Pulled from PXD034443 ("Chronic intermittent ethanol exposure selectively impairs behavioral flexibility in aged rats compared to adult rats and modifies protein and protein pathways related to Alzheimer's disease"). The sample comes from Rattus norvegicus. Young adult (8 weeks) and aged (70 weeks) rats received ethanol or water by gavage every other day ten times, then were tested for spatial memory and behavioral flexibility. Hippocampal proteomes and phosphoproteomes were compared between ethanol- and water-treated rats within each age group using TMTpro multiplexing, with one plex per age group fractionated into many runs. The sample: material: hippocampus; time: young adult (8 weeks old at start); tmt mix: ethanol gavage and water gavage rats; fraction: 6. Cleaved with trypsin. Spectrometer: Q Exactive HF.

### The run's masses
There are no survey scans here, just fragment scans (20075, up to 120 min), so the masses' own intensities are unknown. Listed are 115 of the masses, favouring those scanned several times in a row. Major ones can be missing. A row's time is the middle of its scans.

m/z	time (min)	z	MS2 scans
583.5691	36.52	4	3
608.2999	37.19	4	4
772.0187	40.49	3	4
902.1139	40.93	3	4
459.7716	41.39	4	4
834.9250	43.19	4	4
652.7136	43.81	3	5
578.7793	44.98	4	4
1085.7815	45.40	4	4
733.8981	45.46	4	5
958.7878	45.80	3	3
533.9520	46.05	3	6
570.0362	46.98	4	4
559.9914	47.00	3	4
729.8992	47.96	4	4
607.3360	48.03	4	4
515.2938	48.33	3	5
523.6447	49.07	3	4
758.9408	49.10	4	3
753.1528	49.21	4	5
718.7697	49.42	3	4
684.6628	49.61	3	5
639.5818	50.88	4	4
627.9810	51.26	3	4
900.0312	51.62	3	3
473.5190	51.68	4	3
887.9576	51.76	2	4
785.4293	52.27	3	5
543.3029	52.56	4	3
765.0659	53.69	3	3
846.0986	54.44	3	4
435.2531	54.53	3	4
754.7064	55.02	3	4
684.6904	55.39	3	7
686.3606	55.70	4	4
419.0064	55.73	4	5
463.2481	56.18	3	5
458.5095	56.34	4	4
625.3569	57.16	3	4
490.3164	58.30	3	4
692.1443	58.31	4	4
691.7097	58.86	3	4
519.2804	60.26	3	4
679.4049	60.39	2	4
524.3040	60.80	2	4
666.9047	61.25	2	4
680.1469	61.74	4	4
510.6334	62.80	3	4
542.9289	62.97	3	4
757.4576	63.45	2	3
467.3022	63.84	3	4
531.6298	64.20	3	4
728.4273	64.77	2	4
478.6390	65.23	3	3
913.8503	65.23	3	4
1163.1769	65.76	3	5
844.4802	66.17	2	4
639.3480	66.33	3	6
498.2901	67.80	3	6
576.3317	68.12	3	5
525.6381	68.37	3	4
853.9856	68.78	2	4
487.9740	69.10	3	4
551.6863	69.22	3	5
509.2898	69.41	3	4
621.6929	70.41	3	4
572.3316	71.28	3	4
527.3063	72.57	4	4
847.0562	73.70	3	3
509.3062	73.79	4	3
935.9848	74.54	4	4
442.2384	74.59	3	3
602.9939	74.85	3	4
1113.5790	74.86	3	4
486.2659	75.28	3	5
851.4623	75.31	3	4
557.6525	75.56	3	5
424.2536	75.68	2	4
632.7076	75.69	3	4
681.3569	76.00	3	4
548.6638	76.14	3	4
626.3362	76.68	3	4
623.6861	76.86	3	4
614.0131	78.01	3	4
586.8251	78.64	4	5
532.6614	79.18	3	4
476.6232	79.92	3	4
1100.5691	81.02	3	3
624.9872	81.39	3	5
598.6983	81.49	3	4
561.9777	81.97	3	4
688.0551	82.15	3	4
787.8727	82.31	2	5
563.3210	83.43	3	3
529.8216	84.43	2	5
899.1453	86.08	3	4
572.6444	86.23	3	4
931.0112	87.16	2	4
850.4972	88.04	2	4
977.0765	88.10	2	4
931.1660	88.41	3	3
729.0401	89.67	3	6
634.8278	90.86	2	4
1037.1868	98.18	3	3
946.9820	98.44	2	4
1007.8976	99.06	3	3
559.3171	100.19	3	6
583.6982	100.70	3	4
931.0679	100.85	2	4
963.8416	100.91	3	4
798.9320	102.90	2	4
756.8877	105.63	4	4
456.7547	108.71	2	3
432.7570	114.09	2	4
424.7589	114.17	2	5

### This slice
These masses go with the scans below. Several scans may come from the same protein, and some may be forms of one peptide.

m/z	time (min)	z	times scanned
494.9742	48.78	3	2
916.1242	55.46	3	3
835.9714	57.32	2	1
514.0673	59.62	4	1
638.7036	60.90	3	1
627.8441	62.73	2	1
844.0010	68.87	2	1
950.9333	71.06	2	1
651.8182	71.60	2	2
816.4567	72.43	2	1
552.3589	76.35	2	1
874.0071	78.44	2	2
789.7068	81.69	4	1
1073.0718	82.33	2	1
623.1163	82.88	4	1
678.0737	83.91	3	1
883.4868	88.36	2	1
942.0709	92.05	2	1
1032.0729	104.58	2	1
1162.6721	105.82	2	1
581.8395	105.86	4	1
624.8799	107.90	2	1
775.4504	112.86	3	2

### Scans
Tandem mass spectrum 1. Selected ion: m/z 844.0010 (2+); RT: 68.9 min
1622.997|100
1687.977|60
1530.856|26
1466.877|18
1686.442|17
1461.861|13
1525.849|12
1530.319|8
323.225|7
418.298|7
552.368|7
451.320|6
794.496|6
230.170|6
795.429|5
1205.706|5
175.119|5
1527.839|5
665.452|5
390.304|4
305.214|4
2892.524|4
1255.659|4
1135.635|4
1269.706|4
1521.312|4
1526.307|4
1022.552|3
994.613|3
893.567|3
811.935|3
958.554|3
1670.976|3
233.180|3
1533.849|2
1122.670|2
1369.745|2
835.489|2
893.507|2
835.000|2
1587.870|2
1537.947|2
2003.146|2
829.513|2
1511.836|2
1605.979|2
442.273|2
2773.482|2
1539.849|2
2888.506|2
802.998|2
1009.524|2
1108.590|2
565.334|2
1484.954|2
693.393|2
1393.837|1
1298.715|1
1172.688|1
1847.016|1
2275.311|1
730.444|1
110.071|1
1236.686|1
Possible peptides:
1) [TMTpro]-IM[Oxidation]QTVEITK[TMTpro] 99%
Marked peaks: 305.214 intact tag | 390.304 a1 | 418.298 b1 | 451.320 y1 | 552.368 y2 | 565.334 b2 | 665.452 y3 | 693.393 b3 | 730.444 b4-CH4SO | 794.496 y4 | 829.513 b5-CH4SO | 835.000 prec-H2O++ | 835.489 prec-NH3++ | 893.507 b5 | 893.567 y5 | 958.554 b6-CH4SO | 994.613 y6 | 1022.552 b6 | 1122.670 y7 | 1135.635 b7 | 1172.688 b8-CH4SO | 1205.706 y8-CH4SO | 1236.686 b8 | 1269.706 y8

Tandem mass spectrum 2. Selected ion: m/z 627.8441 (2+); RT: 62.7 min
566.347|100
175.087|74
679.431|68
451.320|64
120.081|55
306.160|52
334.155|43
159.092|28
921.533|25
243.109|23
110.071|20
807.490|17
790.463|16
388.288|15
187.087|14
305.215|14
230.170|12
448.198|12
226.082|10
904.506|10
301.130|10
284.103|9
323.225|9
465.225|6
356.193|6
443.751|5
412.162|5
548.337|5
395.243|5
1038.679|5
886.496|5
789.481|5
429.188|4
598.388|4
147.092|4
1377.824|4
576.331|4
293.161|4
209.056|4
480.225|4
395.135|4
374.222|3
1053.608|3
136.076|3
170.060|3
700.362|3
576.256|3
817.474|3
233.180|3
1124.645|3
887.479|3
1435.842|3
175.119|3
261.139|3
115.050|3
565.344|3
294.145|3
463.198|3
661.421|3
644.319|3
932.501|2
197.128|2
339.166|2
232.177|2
Possible peptides:
1) FWNQLDK[TMTpro] 98%
Marked peaks: 120.081 imm F | 159.092 imm W | 243.109 int(NQ) | 301.130 int(WN) | 305.215 intact tag | 306.160 a2 | 334.155 b2 | 356.193 int(NQL) | 395.243 y4-H2O++ | 429.188 int(WNQ) | 448.198 b3 | 451.320 y1 | 548.337 y2-H2O | 566.347 y2 | 576.256 b4 | 661.421 y3-H2O | 679.431 y3 | 789.481 y4-H2O | 790.463 y4-NH3 | 807.490 y4 | 904.506 y5-NH3 | 921.533 y5

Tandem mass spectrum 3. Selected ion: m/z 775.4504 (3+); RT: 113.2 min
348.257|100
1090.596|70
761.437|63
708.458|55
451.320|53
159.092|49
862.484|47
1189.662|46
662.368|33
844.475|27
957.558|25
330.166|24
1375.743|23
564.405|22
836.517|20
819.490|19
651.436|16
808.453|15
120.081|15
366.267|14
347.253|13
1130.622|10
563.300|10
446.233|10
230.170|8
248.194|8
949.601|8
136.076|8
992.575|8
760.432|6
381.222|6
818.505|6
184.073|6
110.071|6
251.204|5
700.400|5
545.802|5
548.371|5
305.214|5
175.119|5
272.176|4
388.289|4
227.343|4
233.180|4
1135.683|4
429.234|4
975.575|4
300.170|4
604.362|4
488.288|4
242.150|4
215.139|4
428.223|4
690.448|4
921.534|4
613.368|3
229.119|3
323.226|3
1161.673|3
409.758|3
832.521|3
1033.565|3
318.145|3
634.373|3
Possible peptides:
1) [TMTpro]-EEVVTIDVWLQGSLK[TMTpro] 99%
Marked peaks: 159.092 imm W | 215.139 int(TI) | 229.119 int(EV) | 242.150 int(LQ) | 272.176 int(WL-CO) | 300.170 int(WL) | 305.214 intact tag | 330.166 int(TID) | 409.758 y5-H2O++ | 429.234 int(EVVT) | 451.320 y1 | 563.300 b2 | 564.405 y2 | 634.373 a3 | 651.436 y3 | 662.368 b3 | 690.448 y4-H2O | 708.458 y4 | 761.437 b4 | 818.505 y5-H2O | 819.490 y5-NH3 | 836.517 y5 | 844.475 b5-H2O | 862.484 b5 | 949.601 y6 | 957.558 b6-H2O | 975.575 b6 | 1090.596 b7 | 1135.683 y7 | 1161.673 a8 | 1189.662 b8 | 1375.743 b9

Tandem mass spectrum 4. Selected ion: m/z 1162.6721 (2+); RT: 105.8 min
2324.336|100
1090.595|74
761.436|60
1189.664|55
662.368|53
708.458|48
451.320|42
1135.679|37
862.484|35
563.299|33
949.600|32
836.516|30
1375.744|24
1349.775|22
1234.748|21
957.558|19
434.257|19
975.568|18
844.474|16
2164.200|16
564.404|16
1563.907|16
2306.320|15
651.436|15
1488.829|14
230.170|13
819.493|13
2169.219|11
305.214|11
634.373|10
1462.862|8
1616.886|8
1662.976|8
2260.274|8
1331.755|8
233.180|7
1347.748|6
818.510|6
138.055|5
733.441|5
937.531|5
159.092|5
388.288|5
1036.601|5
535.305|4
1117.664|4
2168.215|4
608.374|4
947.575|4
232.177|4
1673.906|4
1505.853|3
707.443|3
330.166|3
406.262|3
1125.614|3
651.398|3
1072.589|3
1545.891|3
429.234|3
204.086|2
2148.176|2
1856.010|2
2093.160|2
The same neutral mass as scan 3, in a different charge state, but 7 min earlier. Shared peaks include that scan's b9, y1, y2, y3, y4, y5, y6 and y7.
Possible peptides:
1) [TMTpro]-EEVVTIDVWLQGSLK[TMTpro] 99%
Marked peaks: 159.092 imm W | 305.214 intact tag | 330.166 int(TID) | 406.262 a1 | 429.234 int(EVVT) | 434.257 b1 | 451.320 y1 | 535.305 a2 | 563.299 b2 | 564.404 y2 | 634.373 a3 | 651.436 y3 | 662.368 b3 | 708.458 y4 | 733.441 a4 | 761.436 b4 | 818.510 y5-H2O | 819.493 y5-NH3 | 836.516 y5 | 844.474 b5-H2O | 862.484 b5 | 937.531 y14-NH3++ | 947.575 a6 | 949.600 y6 | 957.558 b6-H2O | 975.568 b6 | 1072.589 b7-H2O | 1090.595 b7 | 1117.664 y7-H2O | 1135.679 y7 | 1189.664 b8 | 1234.748 y8 | 1331.755 y9-H2O | 1347.748 a9 | 1349.775 y9 | 1375.744 b9 | 1462.862 y10 | 1488.829 b10 | 1545.891 y11-H2O | 1563.907 y11 | 1616.886 b11 | 1662.976 y12 | 1673.906 b12 | 1856.010 b14-H2O | 2324.336 prec

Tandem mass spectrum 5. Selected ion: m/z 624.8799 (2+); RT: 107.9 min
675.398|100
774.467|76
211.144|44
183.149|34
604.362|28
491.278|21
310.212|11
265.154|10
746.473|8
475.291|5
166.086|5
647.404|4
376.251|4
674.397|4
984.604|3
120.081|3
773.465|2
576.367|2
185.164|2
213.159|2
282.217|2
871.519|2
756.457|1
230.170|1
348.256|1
Possible peptides:
1) [TMTpro]-ADIAVPLVF 99%
Marked peaks: 120.081 imm F | 166.086 y1 | 183.149 int(PL-CO) | 185.164 int(LV-CO) | 211.144 int(PL) | 213.159 int(LV) | 265.154 y2 | 310.212 int(VPL) | 348.256 a1 | 376.251 b1 | 475.291 y4 | 491.278 b2 | 576.367 a3 | 604.362 b3 | 647.404 a4 | 675.398 b4 | 746.473 a5 | 756.457 b5-H2O | 774.467 b5 | 871.519 b6 | 984.604 b7

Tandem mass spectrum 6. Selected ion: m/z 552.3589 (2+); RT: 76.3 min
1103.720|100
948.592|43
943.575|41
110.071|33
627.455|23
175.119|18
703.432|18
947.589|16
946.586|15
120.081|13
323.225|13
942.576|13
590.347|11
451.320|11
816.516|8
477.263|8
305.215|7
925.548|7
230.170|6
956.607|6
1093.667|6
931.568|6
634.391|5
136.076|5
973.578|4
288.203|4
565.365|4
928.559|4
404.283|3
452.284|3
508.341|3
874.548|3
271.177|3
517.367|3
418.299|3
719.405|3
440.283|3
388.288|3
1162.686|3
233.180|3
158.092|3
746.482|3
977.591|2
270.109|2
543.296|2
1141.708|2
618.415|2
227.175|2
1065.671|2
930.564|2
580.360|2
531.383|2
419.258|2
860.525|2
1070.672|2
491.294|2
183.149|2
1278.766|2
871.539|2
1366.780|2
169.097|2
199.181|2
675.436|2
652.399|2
Possible peptides:
1) [TMTpro]-GDIIILR 80%
2) [TMTpro]-GDLLILR 15%
These differ only by I and L, which have the same mass.
Marked peaks (best match): 158.092 y1-NH3 | 175.119 y1 | 271.177 y2-NH3 | 288.203 y2 | 305.215 intact tag | 477.263 b2 | 590.347 b3 | 627.455 y5 | 675.436 a4 | 703.432 b4 | 816.516 b5

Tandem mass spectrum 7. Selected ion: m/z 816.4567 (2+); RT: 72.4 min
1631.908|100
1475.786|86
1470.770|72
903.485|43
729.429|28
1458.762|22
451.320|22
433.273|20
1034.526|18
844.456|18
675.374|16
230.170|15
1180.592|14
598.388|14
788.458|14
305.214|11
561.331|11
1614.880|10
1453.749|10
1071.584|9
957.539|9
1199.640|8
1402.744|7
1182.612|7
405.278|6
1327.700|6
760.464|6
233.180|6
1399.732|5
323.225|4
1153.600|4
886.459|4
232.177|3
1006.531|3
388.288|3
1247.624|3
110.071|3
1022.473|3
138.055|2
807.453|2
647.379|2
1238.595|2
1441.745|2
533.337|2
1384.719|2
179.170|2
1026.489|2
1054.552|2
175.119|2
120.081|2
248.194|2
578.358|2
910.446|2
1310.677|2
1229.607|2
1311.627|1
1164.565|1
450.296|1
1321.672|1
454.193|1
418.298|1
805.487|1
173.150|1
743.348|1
Possible peptides:
1) [TMTpro]-QQNLDMFK[TMTpro] 99%
Marked peaks: 120.081 imm F | 305.214 intact tag | 405.278 a1 | 433.273 b1 | 451.320 y1 | 533.337 a2 | 561.331 b2 | 598.388 y2 | 647.379 a3 | 675.374 b3 | 729.429 y3 | 760.464 a4 | 788.458 b4 | 807.453 prec-H2O++ | 844.456 y4 | 886.459 b5-NH3 | 903.485 b5 | 957.539 y5 | 1006.531 a6 | 1034.526 b6 | 1054.552 y6-NH3 | 1071.584 y6 | 1164.565 b7-NH3 | 1182.612 y7-NH3 | 1199.640 y7 | 1631.908 prec

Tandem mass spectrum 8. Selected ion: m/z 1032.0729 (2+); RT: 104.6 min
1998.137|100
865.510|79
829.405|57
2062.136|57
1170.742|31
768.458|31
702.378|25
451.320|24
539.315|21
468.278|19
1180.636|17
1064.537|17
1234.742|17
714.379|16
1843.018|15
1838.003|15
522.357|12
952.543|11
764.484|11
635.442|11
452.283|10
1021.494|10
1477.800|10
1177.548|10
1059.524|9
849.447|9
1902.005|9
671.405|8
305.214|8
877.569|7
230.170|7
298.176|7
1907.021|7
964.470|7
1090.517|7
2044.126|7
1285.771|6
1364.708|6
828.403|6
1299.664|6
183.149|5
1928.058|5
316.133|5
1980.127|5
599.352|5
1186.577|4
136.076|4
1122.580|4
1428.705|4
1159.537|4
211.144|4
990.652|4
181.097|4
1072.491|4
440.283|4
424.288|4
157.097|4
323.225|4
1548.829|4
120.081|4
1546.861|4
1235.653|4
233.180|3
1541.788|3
Possible peptides:
1) [TMTpro]-FFDDPM[Oxidation]LLELAK[TMTpro] 99%
Marked peaks: 120.081 imm F | 305.214 intact tag | 424.288 a1 | 451.320 y1 | 452.283 b1 | 522.357 y2 | 599.352 b2 | 635.442 y3 | 714.379 b3 | 764.484 y4 | 829.405 b4 | 877.569 y5 | 990.652 y6 | 1122.580 b7-CH4SO | 1170.742 y8-CH4SO | 1186.577 b7 | 1234.742 y8 | 1285.771 y9-CH4SO | 1299.664 b8 | 1364.708 b9-CH4SO | 1428.705 b9 | 1477.800 b10-CH4SO | 1541.788 b10 | 1548.829 b11-CH4SO

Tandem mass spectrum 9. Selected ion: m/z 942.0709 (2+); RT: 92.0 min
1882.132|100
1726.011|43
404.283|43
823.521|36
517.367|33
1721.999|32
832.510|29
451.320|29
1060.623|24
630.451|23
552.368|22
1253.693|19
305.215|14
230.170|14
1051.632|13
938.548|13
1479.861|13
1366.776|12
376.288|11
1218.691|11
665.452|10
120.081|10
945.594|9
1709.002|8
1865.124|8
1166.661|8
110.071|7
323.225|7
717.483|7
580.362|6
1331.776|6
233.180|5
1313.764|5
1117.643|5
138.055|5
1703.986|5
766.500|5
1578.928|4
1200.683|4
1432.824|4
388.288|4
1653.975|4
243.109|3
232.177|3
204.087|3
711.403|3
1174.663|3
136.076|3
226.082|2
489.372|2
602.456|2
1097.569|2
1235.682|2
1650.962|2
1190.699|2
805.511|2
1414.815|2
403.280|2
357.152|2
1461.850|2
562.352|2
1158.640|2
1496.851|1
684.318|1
Possible peptides:
1) [TMTpro]-VIISDIDGTITK[TMTpro] 99%
Marked peaks: 305.215 intact tag | 376.288 a1 | 404.283 b1 | 451.320 y1 | 489.372 a2 | 517.367 b2 | 552.368 y2 | 602.456 a3 | 630.451 b3 | 665.452 y3 | 717.483 b4 | 766.500 y4 | 805.511 y5-H2O | 823.521 y5 | 832.510 b5 | 938.548 y6 | 945.594 b6 | 1051.632 y7 | 1060.623 b7 | 1117.643 b8 | 1166.661 y8 | 1190.699 a9 | 1200.683 b9-H2O | 1218.691 b9 | 1235.682 y9-H2O | 1253.693 y9 | 1313.764 b10-H2O | 1331.776 b10 | 1366.776 y10 | 1414.815 b11-H2O | 1432.824 b11 | 1461.850 y11-H2O | 1479.861 y11

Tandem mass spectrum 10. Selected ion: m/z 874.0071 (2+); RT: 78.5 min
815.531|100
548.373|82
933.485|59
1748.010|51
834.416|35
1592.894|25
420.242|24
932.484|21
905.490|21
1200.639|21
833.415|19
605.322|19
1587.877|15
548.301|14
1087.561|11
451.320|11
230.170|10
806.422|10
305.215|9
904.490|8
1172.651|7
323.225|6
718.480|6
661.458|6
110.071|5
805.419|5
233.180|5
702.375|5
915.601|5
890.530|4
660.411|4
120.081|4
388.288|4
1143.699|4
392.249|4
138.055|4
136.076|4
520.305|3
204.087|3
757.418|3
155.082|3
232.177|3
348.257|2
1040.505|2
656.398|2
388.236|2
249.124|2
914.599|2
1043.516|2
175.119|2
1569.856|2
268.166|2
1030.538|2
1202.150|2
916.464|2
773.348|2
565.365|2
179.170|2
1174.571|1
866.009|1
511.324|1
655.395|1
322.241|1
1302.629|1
Possible peptides:
1) [TMTpro]-DQGPMVPGLPK[TMTpro] 99%
Marked peaks: 155.082 int(GP) | 268.166 int(PGL) | 305.215 intact tag | 392.249 a1 | 420.242 b1 | 451.320 y1 | 520.305 a2 | 548.301 b2 | 548.373 y2 | 605.322 b3 | 661.458 y3 | 702.375 b4 | 718.480 y4 | 805.419 a5 | 815.531 y5 | 833.415 b5 | 904.490 a6 | 914.599 y6 | 932.484 b6

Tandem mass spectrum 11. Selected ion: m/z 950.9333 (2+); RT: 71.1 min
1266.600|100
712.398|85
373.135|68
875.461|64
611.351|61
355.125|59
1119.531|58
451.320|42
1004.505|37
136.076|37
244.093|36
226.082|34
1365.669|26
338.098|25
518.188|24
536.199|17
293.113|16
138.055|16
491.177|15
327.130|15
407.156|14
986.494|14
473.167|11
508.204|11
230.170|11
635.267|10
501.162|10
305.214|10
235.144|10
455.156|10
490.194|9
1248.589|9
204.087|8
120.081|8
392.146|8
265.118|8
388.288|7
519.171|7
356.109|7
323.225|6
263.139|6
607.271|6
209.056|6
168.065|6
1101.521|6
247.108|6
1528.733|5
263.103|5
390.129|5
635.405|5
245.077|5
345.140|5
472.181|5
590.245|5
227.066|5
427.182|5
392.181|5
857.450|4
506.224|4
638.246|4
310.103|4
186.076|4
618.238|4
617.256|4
Possible peptides:
1) ENEYVFDEYTC[Carbamidomethyl]K[TMTpro] 99%
Marked peaks: 120.081 imm F | 136.076 imm Y | 226.082 b2-H2O | 227.066 b2-NH3 | 235.144 int(YV-CO) | 244.093 b2 | 245.077 int(DE) | 247.108 int(YT-H2O) | 263.103 int(FD) | 263.139 int(YV) | 265.118 int(YT) | 293.113 int(EY) | 305.214 intact tag | 345.140 a3 | 355.125 b3-H2O | 356.109 b3-NH3 | 373.135 b3 | 392.146 int(FDE) | 392.181 int(EYV) | 407.156 int(NEY) | 451.320 y1 | 506.224 int(NEYV) | 508.204 a4 | 518.188 b4-H2O | 519.171 b4-NH3 | 536.199 b4 | 607.271 a5 | 611.351 y2 | 617.256 b5-H2O | 618.238 b5-NH3 | 635.267 b5 | 712.398 y3 | 857.450 y4-H2O | 875.461 y4 | 986.494 y5-H2O | 1004.505 y5 | 1101.521 y6-H2O | 1119.531 y6 | 1248.589 y7-H2O | 1266.600 y7 | 1365.669 y8 | 1528.733 y9

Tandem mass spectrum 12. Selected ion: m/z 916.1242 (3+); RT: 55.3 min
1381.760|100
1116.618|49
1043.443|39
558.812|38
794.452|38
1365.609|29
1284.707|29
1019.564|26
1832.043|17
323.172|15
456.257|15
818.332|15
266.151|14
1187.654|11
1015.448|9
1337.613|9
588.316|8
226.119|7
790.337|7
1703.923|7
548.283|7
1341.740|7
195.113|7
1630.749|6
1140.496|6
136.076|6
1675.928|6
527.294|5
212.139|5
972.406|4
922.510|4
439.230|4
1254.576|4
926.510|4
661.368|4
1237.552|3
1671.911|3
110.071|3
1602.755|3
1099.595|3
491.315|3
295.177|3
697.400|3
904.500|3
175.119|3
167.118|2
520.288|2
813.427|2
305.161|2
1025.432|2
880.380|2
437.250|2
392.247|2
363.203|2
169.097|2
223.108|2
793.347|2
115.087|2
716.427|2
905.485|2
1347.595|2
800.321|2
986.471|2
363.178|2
Possible peptides:
1) YSEATEHPGAPPQPPAPPQPGLAPPSR 99%
Marked peaks: 110.071 imm H | 136.076 imm Y | 167.118 int(PP-CO) | 169.097 int(AP) | 175.119 y1 | 195.113 int(PP) | 223.108 a2 | 226.119 int(PQ) | 266.151 int(APP) | 323.172 int(PPQ) | 363.178 int(HPGA) | 363.203 int(PPAP) | 439.230 y4-NH3 | 456.257 y4 | 527.294 y5 | 548.283 int(PGAPPQ) | 558.812 y11++ | 588.316 int(PPQPPA) | 697.400 y7 | 790.337 a7 | 794.452 y8 | 800.321 b7-H2O | 818.332 b7 | 904.500 y9-H2O | 905.485 y9-NH3 | 922.510 y9 | 972.406 b9 | 1015.448 a10 | 1019.564 y10 | 1025.432 b10-H2O | 1043.443 b10 | 1099.595 y11-NH3 | 1116.618 y11 | 1140.496 b11 | 1187.654 y12 | 1237.552 b12 | 1284.707 y13 | 1337.613 a13 | 1347.595 b13-H2O | 1365.609 b13 | 1381.760 y14 | 1602.755 a16 | 1630.749 b16 | 1703.923 y17

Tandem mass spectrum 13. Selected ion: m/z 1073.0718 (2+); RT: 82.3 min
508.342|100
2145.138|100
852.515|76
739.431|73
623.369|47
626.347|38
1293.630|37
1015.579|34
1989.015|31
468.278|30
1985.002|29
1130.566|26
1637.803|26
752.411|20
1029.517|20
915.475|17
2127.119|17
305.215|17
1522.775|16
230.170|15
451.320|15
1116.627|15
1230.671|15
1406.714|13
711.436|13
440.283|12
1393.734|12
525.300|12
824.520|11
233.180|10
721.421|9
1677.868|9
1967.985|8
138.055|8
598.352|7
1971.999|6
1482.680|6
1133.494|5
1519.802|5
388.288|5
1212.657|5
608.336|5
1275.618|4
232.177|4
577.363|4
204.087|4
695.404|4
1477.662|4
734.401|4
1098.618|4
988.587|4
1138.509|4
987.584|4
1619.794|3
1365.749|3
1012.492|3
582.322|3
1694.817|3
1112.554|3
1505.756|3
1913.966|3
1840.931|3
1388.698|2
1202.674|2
Possible peptides:
1) [TMTpro]-YGTLIYTNYEN[Deamidated]GK[TMTpro] 99%
Marked peaks: 305.215 intact tag | 440.283 a1 | 451.320 y1 | 468.278 b1 | 508.342 y2 | 525.300 b2 | 598.352 a3 | 608.336 b3-H2O | 623.369 y3 | 626.347 b3 | 711.436 a4 | 721.421 b4-H2O | 734.401 y4-H2O | 739.431 b4 | 752.411 y4 | 824.520 a5 | 852.515 b5 | 915.475 y5 | 987.584 a6 | 988.587 a6 iso1 | 1012.492 y6-NH3 | 1015.579 b6 | 1029.517 y6 | 1098.618 b7-H2O | 1112.554 y7-H2O | 1116.627 b7 | 1130.566 y7 | 1202.674 a8 | 1212.657 b8-H2O | 1230.671 b8 | 1275.618 y8-H2O | 1293.630 y8 | 1388.698 y9-H2O | 1393.734 b9 | 1406.714 y9 | 1505.756 b10-NH3 | 1519.802 y10 | 1522.775 b10 | 1619.794 b11-H2O | 1637.803 b11 | 1677.868 y12 | 1694.817 b12 | 2145.138 prec

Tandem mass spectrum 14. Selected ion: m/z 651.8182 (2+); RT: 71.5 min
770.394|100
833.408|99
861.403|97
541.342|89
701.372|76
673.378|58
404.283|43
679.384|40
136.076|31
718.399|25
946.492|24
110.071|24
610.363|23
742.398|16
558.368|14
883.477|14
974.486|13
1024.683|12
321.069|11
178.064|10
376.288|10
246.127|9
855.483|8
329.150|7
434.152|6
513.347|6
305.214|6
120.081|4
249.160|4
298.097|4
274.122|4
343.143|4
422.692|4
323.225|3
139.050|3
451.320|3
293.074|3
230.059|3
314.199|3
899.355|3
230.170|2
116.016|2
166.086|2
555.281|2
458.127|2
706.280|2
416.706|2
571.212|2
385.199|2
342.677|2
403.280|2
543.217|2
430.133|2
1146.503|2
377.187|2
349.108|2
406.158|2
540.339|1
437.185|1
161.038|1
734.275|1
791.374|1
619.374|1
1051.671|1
Possible peptides:
1) [TMTpro]-VHC[Carbamidomethyl]C[Carbamidomethyl]LYF 95%
Marked peaks: 110.071 imm H | 120.081 imm F | 136.076 imm Y | 166.086 y1 | 246.127 int(C[Carbamidomethyl]L-CO) | 274.122 int(C[Carbamidomethyl]L) | 293.074 int(C[Carbamidomethyl]C[Carbamidomethyl]-CO) | 298.097 int(HC[Carbamidomethyl]) | 305.214 intact tag | 321.069 int(C[Carbamidomethyl]C[Carbamidomethyl]) | 329.150 y2 | 376.288 a1 | 404.283 b1 | 434.152 int(C[Carbamidomethyl]C[Carbamidomethyl]L) | 437.185 int(C[Carbamidomethyl]LY) | 458.127 int(HC[Carbamidomethyl]C[Carbamidomethyl]) | 513.347 a2 | 541.342 b2 | 571.212 int(HC[Carbamidomethyl]C[Carbamidomethyl]L) | 673.378 a3 | 701.372 b3 | 833.408 a4 | 861.403 b4 | 899.355 y6 | 946.492 a5 | 974.486 b5

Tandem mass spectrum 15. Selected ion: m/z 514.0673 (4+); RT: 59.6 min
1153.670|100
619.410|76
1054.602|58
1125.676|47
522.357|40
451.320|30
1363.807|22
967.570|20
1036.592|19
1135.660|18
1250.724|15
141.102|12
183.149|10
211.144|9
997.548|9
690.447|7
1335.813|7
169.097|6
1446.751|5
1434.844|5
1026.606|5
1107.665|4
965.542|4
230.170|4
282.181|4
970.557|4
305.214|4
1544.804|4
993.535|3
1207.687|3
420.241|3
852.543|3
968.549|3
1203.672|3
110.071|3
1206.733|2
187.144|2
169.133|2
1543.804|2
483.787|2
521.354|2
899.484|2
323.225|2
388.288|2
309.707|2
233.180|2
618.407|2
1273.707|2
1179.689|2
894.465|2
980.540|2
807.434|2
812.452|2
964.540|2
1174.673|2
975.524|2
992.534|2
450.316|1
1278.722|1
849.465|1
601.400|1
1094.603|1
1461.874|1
Possible peptides:
1) [TMTpro]-N[Deamidated]K[TMTpro]DSVPLAPAK[TMTpro] 99%
Marked peaks: 141.102 int(AP-CO) | 169.097 int(AP) | 183.149 int(PL-CO) | 211.144 int(PL) | 282.181 int(PLA) | 305.214 intact tag | 420.241 b1 | 451.320 y1 | 522.357 y2 | 601.400 y3-H2O | 619.410 y3 | 690.447 y4 | 852.543 b2 | 967.570 b3 | 1026.606 a4 | 1036.592 b4-H2O | 1054.602 b4 | 1125.676 a5 | 1135.660 b5-H2O | 1153.670 b5 | 1250.724 b6 | 1335.813 a7 | 1363.807 b7 | 1434.844 b8

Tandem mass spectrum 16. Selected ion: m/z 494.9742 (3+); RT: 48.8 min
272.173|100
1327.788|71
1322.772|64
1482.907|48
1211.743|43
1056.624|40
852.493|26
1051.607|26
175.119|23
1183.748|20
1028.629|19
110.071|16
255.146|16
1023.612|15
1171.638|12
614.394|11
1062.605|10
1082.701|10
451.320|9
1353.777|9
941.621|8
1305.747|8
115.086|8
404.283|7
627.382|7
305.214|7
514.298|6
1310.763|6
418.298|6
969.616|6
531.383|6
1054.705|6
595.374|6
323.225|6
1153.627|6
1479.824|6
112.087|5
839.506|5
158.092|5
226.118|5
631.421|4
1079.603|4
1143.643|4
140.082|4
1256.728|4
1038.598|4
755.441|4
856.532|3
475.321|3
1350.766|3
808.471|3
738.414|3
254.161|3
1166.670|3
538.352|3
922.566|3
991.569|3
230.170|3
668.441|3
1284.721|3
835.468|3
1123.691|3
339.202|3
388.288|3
Possible peptides:
1) [TMTpro]-VARPQILEPR 99%
Marked peaks: 112.087 imm R-NH3 | 158.092 y1-NH3 | 175.119 y1 | 254.161 y2-H2O | 255.146 y2-NH3 | 272.173 y2 | 305.214 intact tag | 339.202 int(PQI) | 404.283 b1 | 475.321 b2 | 514.298 y4 | 614.394 b3-NH3 | 627.382 y5 | 631.421 b3 | 738.414 y6-NH3 | 755.441 y6 | 835.468 y7-NH3 | 839.506 b5-NH3 | 852.493 y7 | 856.532 b5 | 941.621 a6 | 969.616 b6 | 991.569 y8-NH3 | 1054.705 a7 | 1062.605 y9-NH3 | 1082.701 b7 | 1183.748 a8 | 1211.743 b8 | 1482.907 prec

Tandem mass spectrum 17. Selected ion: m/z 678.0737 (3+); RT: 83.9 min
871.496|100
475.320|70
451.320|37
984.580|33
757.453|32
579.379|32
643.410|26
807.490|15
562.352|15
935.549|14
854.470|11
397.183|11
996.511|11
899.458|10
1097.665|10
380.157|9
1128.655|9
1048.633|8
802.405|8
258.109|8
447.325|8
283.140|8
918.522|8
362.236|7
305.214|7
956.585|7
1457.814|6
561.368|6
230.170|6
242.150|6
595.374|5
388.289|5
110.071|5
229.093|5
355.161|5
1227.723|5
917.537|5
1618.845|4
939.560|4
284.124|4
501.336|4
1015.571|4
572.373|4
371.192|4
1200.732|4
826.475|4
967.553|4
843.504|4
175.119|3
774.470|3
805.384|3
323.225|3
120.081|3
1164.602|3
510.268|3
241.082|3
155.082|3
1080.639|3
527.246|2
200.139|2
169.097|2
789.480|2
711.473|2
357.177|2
Possible peptides:
1) [TMTpro]-GIPANNIIQEVQK[TMTpro] 99%
Marked peaks: 169.097 int(PA) | 229.093 int(NN) | 242.150 int(IQ) | 258.109 int(QE) | 283.140 int(PAN) | 305.214 intact tag | 357.177 int(QEV) | 362.236 b1 | 371.192 int(IQE) | 397.183 int(PANN) | 447.325 a2 | 451.320 y1 | 475.320 b2 | 510.268 int(PANNI) | 561.368 y2-H2O | 562.352 y2-NH3 | 572.373 b3 | 579.379 y2 | 643.410 b4 | 757.453 b5 | 789.480 y4-H2O | 807.490 y4 | 843.504 a6 | 854.470 b6-NH3 | 871.496 b6 | 917.537 y5-H2O | 918.522 y5-NH3 | 935.549 y5 | 956.585 a7 | 967.553 b7-NH3 | 984.580 b7 | 1048.633 y6 | 1080.639 b8-NH3 | 1097.665 b8

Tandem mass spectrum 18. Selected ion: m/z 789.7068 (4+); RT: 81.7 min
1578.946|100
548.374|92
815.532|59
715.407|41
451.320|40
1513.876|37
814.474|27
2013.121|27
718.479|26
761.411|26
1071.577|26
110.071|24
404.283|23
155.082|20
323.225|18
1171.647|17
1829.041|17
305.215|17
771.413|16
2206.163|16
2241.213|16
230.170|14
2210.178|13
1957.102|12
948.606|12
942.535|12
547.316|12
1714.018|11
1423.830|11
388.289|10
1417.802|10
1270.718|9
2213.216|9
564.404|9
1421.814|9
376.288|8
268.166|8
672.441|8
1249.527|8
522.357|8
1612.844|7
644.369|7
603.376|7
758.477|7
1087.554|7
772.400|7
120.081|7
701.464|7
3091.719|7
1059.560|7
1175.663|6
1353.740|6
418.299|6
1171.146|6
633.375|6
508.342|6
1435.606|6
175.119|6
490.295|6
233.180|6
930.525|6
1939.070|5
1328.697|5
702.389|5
Against scan 10, the neutral mass is about 1408.80 Da heavier. Recurring here: scan 10's y1, y2, y4 and y5. Shifted by that mass: scan 10's b1 to 1829.041 (b12 here), b2 to 1957.102 (b13 here).
Possible peptides:
1) [TMTpro]-GQGPAVQEPLK[TMTpro]DQGPMVPGLPK[TMTpro] 99%
Marked peaks: 268.166 int(PAV) | 305.215 intact tag | 451.320 y1 | 490.295 b2 | 547.316 b3 | 548.374 y2 | 644.369 b4 | 715.407 b5 | 718.479 y4 | 758.477 int(PLK[TMTpro]D) | 814.474 b6 | 815.532 y5 | 942.535 b7 | 1071.577 b8 | 1171.146 b17++ | 1714.018 b11 | 1829.041 b12 | 1957.102 b13

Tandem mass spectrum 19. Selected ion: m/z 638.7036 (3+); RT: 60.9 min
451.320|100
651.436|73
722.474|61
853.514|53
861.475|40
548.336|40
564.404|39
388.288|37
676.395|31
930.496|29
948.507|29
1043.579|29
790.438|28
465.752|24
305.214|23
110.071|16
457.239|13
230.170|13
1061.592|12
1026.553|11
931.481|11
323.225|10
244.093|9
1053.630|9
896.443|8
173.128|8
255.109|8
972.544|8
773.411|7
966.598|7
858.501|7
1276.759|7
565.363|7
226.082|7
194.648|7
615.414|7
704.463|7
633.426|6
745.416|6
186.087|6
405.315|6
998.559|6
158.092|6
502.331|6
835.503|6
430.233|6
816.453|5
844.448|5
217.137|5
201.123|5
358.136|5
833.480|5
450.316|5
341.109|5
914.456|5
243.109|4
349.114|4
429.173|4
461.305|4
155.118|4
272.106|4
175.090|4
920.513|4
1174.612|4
Possible peptides:
1) K[TMTpro]DQNASIMASLK[TMTpro] 70%
2) [TMTpro]-KDQNASIMASLK[TMTpro] 30%
Too few site-determining ions to place the modification firmly.
Marked peaks (best match): 158.092 int(NA-CO) | 173.128 int(SI-CO) | 186.087 int(NA) | 201.123 int(SI) | 243.109 int(QN) | 244.093 int(DQ) | 305.214 intact tag | 358.136 int(DQN) | 405.315 a1 | 429.173 int(DQNA) | 451.320 y1 | 465.752 b6-H2O++ | 548.336 b2 | 564.404 y2 | 633.426 y3-H2O | 651.436 y3 | 676.395 b3 | 704.463 y4-H2O | 722.474 y4 | 773.411 b4-NH3 | 790.438 b4 | 833.480 a5 | 835.503 y5-H2O | 844.448 b5-NH3 | 853.514 y5 | 861.475 b5 | 920.513 a6 | 930.496 b6-H2O | 931.481 b6-NH3 | 948.507 b6 | 966.598 y6 | 1043.579 b7-H2O | 1053.630 y7 | 1061.592 b7 | 1174.612 b8-H2O

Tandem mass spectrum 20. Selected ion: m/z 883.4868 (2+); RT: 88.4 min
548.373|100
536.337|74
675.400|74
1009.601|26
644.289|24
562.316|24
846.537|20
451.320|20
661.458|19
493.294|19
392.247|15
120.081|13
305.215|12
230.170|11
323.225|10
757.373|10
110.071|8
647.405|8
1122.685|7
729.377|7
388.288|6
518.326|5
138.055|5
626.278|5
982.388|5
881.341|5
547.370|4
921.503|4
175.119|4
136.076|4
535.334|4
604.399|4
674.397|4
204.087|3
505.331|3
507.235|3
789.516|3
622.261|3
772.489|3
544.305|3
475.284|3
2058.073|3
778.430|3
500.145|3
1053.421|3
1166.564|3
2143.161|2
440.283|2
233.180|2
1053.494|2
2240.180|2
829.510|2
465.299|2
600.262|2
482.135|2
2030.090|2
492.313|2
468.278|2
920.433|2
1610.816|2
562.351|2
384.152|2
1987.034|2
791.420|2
Possible peptides:
1) [TMTpro]-STC[Trioxidation]LYGQLPK[TMTpro] 90%
Marked peaks: 136.076 imm Y | 305.215 intact tag | 392.247 b1 | 451.320 y1 | 465.299 a2 | 475.284 b2-H2O | 493.294 b2 | 548.373 y2 | 626.278 b3-H2O | 644.289 b3 | 661.458 y3 | 729.377 a4 | 757.373 b4 | 772.489 y4-NH3 | 789.516 y4 | 829.510 y5-NH3 | 846.537 y5 | 920.433 b5 | 1009.601 y6 | 1122.685 y7

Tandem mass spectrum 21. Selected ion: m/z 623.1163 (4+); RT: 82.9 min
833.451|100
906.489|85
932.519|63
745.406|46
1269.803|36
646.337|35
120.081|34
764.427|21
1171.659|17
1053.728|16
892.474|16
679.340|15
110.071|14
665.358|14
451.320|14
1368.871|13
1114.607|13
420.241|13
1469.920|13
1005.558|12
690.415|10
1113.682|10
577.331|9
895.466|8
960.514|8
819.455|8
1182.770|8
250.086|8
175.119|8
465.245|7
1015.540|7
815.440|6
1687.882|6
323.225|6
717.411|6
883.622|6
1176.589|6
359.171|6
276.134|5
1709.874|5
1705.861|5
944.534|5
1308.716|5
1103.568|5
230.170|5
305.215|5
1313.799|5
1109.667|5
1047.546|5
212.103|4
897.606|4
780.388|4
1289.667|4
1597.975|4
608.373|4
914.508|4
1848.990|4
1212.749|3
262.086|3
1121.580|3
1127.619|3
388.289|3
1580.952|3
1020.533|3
Possible peptides:
1) [TMTpro]-DPEVFQTVSEGLK[TMTpro]K[TMTpro] 99%
Marked peaks: 120.081 imm F | 305.215 intact tag | 420.241 b1 | 451.320 y1 | 646.337 b3 | 717.411 a4 | 745.406 b4 | 883.622 y2 | 892.474 b5 | 1020.533 b6 | 1053.728 y4 | 1103.568 b7-H2O | 1121.580 b7 | 1182.770 y5 | 1269.803 y6 | 1289.667 b9-H2O | 1368.871 y7 | 1469.920 y8 | 1580.952 y9-NH3 | 1597.975 y9

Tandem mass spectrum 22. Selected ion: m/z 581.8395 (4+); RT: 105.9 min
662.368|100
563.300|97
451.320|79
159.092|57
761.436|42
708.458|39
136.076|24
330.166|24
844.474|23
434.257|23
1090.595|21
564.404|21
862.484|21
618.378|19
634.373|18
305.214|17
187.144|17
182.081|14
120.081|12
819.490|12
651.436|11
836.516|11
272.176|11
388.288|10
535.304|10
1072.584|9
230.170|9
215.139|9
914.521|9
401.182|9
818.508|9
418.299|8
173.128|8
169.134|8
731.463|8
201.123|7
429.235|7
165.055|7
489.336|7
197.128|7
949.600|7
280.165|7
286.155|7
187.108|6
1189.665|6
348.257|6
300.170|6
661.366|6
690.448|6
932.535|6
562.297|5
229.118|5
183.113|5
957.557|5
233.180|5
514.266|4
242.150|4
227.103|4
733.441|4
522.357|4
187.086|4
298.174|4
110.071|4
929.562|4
Same neutral mass as scan 3, in a different charge state, but 7 min earlier. The peaks in common include scan 3's b7, b8, y1, y2, y3, y4, y5 and y6.
Possible peptides:
1) [TMTpro]-EEVVTIDVWLQGSLK[TMTpro] 99%
Marked peaks: 159.092 imm W | 173.128 int(VT-CO) | 183.113 int(VT-H2O) | 187.144 int(TI-CO) | 197.128 int(TI-H2O) | 201.123 int(VT) | 215.139 int(TI) | 229.118 int(EV) | 242.150 int(LQ) | 272.176 int(WL-CO) | 286.155 int(VW) | 300.170 int(WL) | 305.214 intact tag | 330.166 int(TID) | 401.182 int(DVW) | 429.235 int(EVVT) | 434.257 b1 | 451.320 y1 | 514.266 int(IDVW) | 535.304 a2 | 563.300 b2 | 564.404 y2 | 634.373 a3 | 651.436 y3 | 662.368 b3 | 690.448 y4-H2O | 708.458 y4 | 733.441 a4 | 761.436 b4 | 818.508 y5-H2O | 819.490 y5-NH3 | 836.516 y5 | 844.474 b5-H2O | 862.484 b5 | 949.600 y6 | 957.557 b6-H2O | 1072.584 b7-H2O | 1090.595 b7 | 1189.665 b8

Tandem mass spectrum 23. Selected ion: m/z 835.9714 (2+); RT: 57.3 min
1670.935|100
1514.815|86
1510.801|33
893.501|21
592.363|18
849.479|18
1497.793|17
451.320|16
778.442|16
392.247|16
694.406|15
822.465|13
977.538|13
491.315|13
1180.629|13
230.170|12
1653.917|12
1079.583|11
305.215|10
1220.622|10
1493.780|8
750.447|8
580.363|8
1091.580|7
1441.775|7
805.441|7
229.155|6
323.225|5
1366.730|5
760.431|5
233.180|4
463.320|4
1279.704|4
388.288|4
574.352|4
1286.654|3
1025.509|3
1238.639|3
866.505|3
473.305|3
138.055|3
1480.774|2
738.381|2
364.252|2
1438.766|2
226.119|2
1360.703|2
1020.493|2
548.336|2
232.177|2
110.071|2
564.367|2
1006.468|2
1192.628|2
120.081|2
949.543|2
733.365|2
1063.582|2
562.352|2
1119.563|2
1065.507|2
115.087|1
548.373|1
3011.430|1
Possible peptides:
1) [TMTpro]-SVTWAQNEK[TMTpro] 99%
Marked peaks: 305.215 intact tag | 364.252 a1 | 392.247 b1 | 451.320 y1 | 463.320 a2 | 473.305 b2-H2O | 491.315 b2 | 562.352 y2-H2O | 564.367 a3 | 574.352 b3-H2O | 580.363 y2 | 592.363 b3 | 694.406 y3 | 750.447 a4 | 760.431 b4-H2O | 778.442 b4 | 805.441 y4-NH3 | 822.465 y4 | 849.479 b5 | 893.501 y5 | 949.543 a6 | 977.538 b6 | 1063.582 a7 | 1079.583 y6 | 1091.580 b7 | 1180.629 y7 | 1192.628 a8 | 1220.622 b8 | 1279.704 y8 | 1670.935 prec

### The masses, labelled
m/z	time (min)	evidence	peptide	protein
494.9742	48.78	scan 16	[TMTpro]-VARPQILEPR	Septin4
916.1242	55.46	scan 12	YSEATEHPGAPPQPPAPPQPGLAPPSR	Map6
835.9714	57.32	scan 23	[TMTpro]-SVTWAQNEK[TMTpro]	Grm5
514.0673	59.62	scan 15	[TMTpro]-N[Deamidated]K[TMTpro]DSVPLAPAK[TMTpro]	Map6
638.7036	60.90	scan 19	K[TMTpro]DQNASIMASLK[TMTpro] (site uncertain)	Map6
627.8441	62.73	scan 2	FWNQLDK[TMTpro]	Map6
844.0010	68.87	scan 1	[TMTpro]-IM[Oxidation]QTVEITK[TMTpro]	Septin4
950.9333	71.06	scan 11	ENEYVFDEYTC[Carbamidomethyl]K[TMTpro]	Grm5
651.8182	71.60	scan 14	[TMTpro]-VHC[Carbamidomethyl]C[Carbamidomethyl]LYF	Septin4 (or a close relative)
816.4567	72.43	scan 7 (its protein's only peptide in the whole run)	[TMTpro]-QQNLDMFK[TMTpro]	Clvs2 (rests on one peptide)
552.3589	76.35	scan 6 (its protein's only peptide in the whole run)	[TMTpro]-GDIIILR (I or L uncertain)	Sh3rf1 (rests on one peptide)
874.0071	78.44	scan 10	[TMTpro]-DQGPMVPGLPK[TMTpro]	Map6
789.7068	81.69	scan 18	[TMTpro]-GQGPAVQEPLK[TMTpro]DQGPMVPGLPK[TMTpro]	Map6
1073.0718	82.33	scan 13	[TMTpro]-YGTLIYTNYEN[Deamidated]GK[TMTpro]	Gstp1
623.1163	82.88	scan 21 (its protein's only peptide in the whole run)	[TMTpro]-DPEVFQTVSEGLK[TMTpro]K[TMTpro]	Ehd3 (rests on one peptide)
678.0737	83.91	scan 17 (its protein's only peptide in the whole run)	[TMTpro]-GIPANNIIQEVQK[TMTpro]	Abca5 (rests on one peptide)
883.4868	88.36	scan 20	[TMTpro]-STC[Trioxidation]LYGQLPK[TMTpro]	Gstp1
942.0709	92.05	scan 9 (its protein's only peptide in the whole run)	[TMTpro]-VIISDIDGTITK[TMTpro]	Lpin2 (rests on one peptide)
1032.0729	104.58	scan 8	[TMTpro]-FFDDPM[Oxidation]LLELAK[TMTpro]	Eftud2
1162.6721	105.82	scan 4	[TMTpro]-EEVVTIDVWLQGSLK[TMTpro]	Gstp1
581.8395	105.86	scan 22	[TMTpro]-EEVVTIDVWLQGSLK[TMTpro]	Gstp1
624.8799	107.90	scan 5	[TMTpro]-ADIAVPLVF	Map6
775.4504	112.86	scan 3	[TMTpro]-EEVVTIDVWLQGSLK[TMTpro]	Gstp1

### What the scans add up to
- Scans 1, 14 and 16: 3 peptides of Septin-4 (Septin4, A0A096MJN4). These scans cover residues 37-46, 163-171 and 234-240 of its 459 residues. 1 of the peptides could also come from a close relative.
- Scans 2, 5, 10, 12, 15, 18 and 19: 7 peptides of Microtubule-associated protein 6 (Map6, Q63560). These scans cover residues 15-30, 33-59, 646-667, 723-733 and 790-801 of its 952 residues.
- Scans 3, 4, 13, 20 and 22: 3 peptides of Glutathione S-transferase P (Gstp1, P04906). These scans cover residues 31-55 and 104-116 of its 210 residues.
- Scans 11 and 23: 2 peptides of Metabotropic glutamate receptor 5 (Grm5, P31424). These scans cover residues 538-549 and 913-921 of its 1203 residues.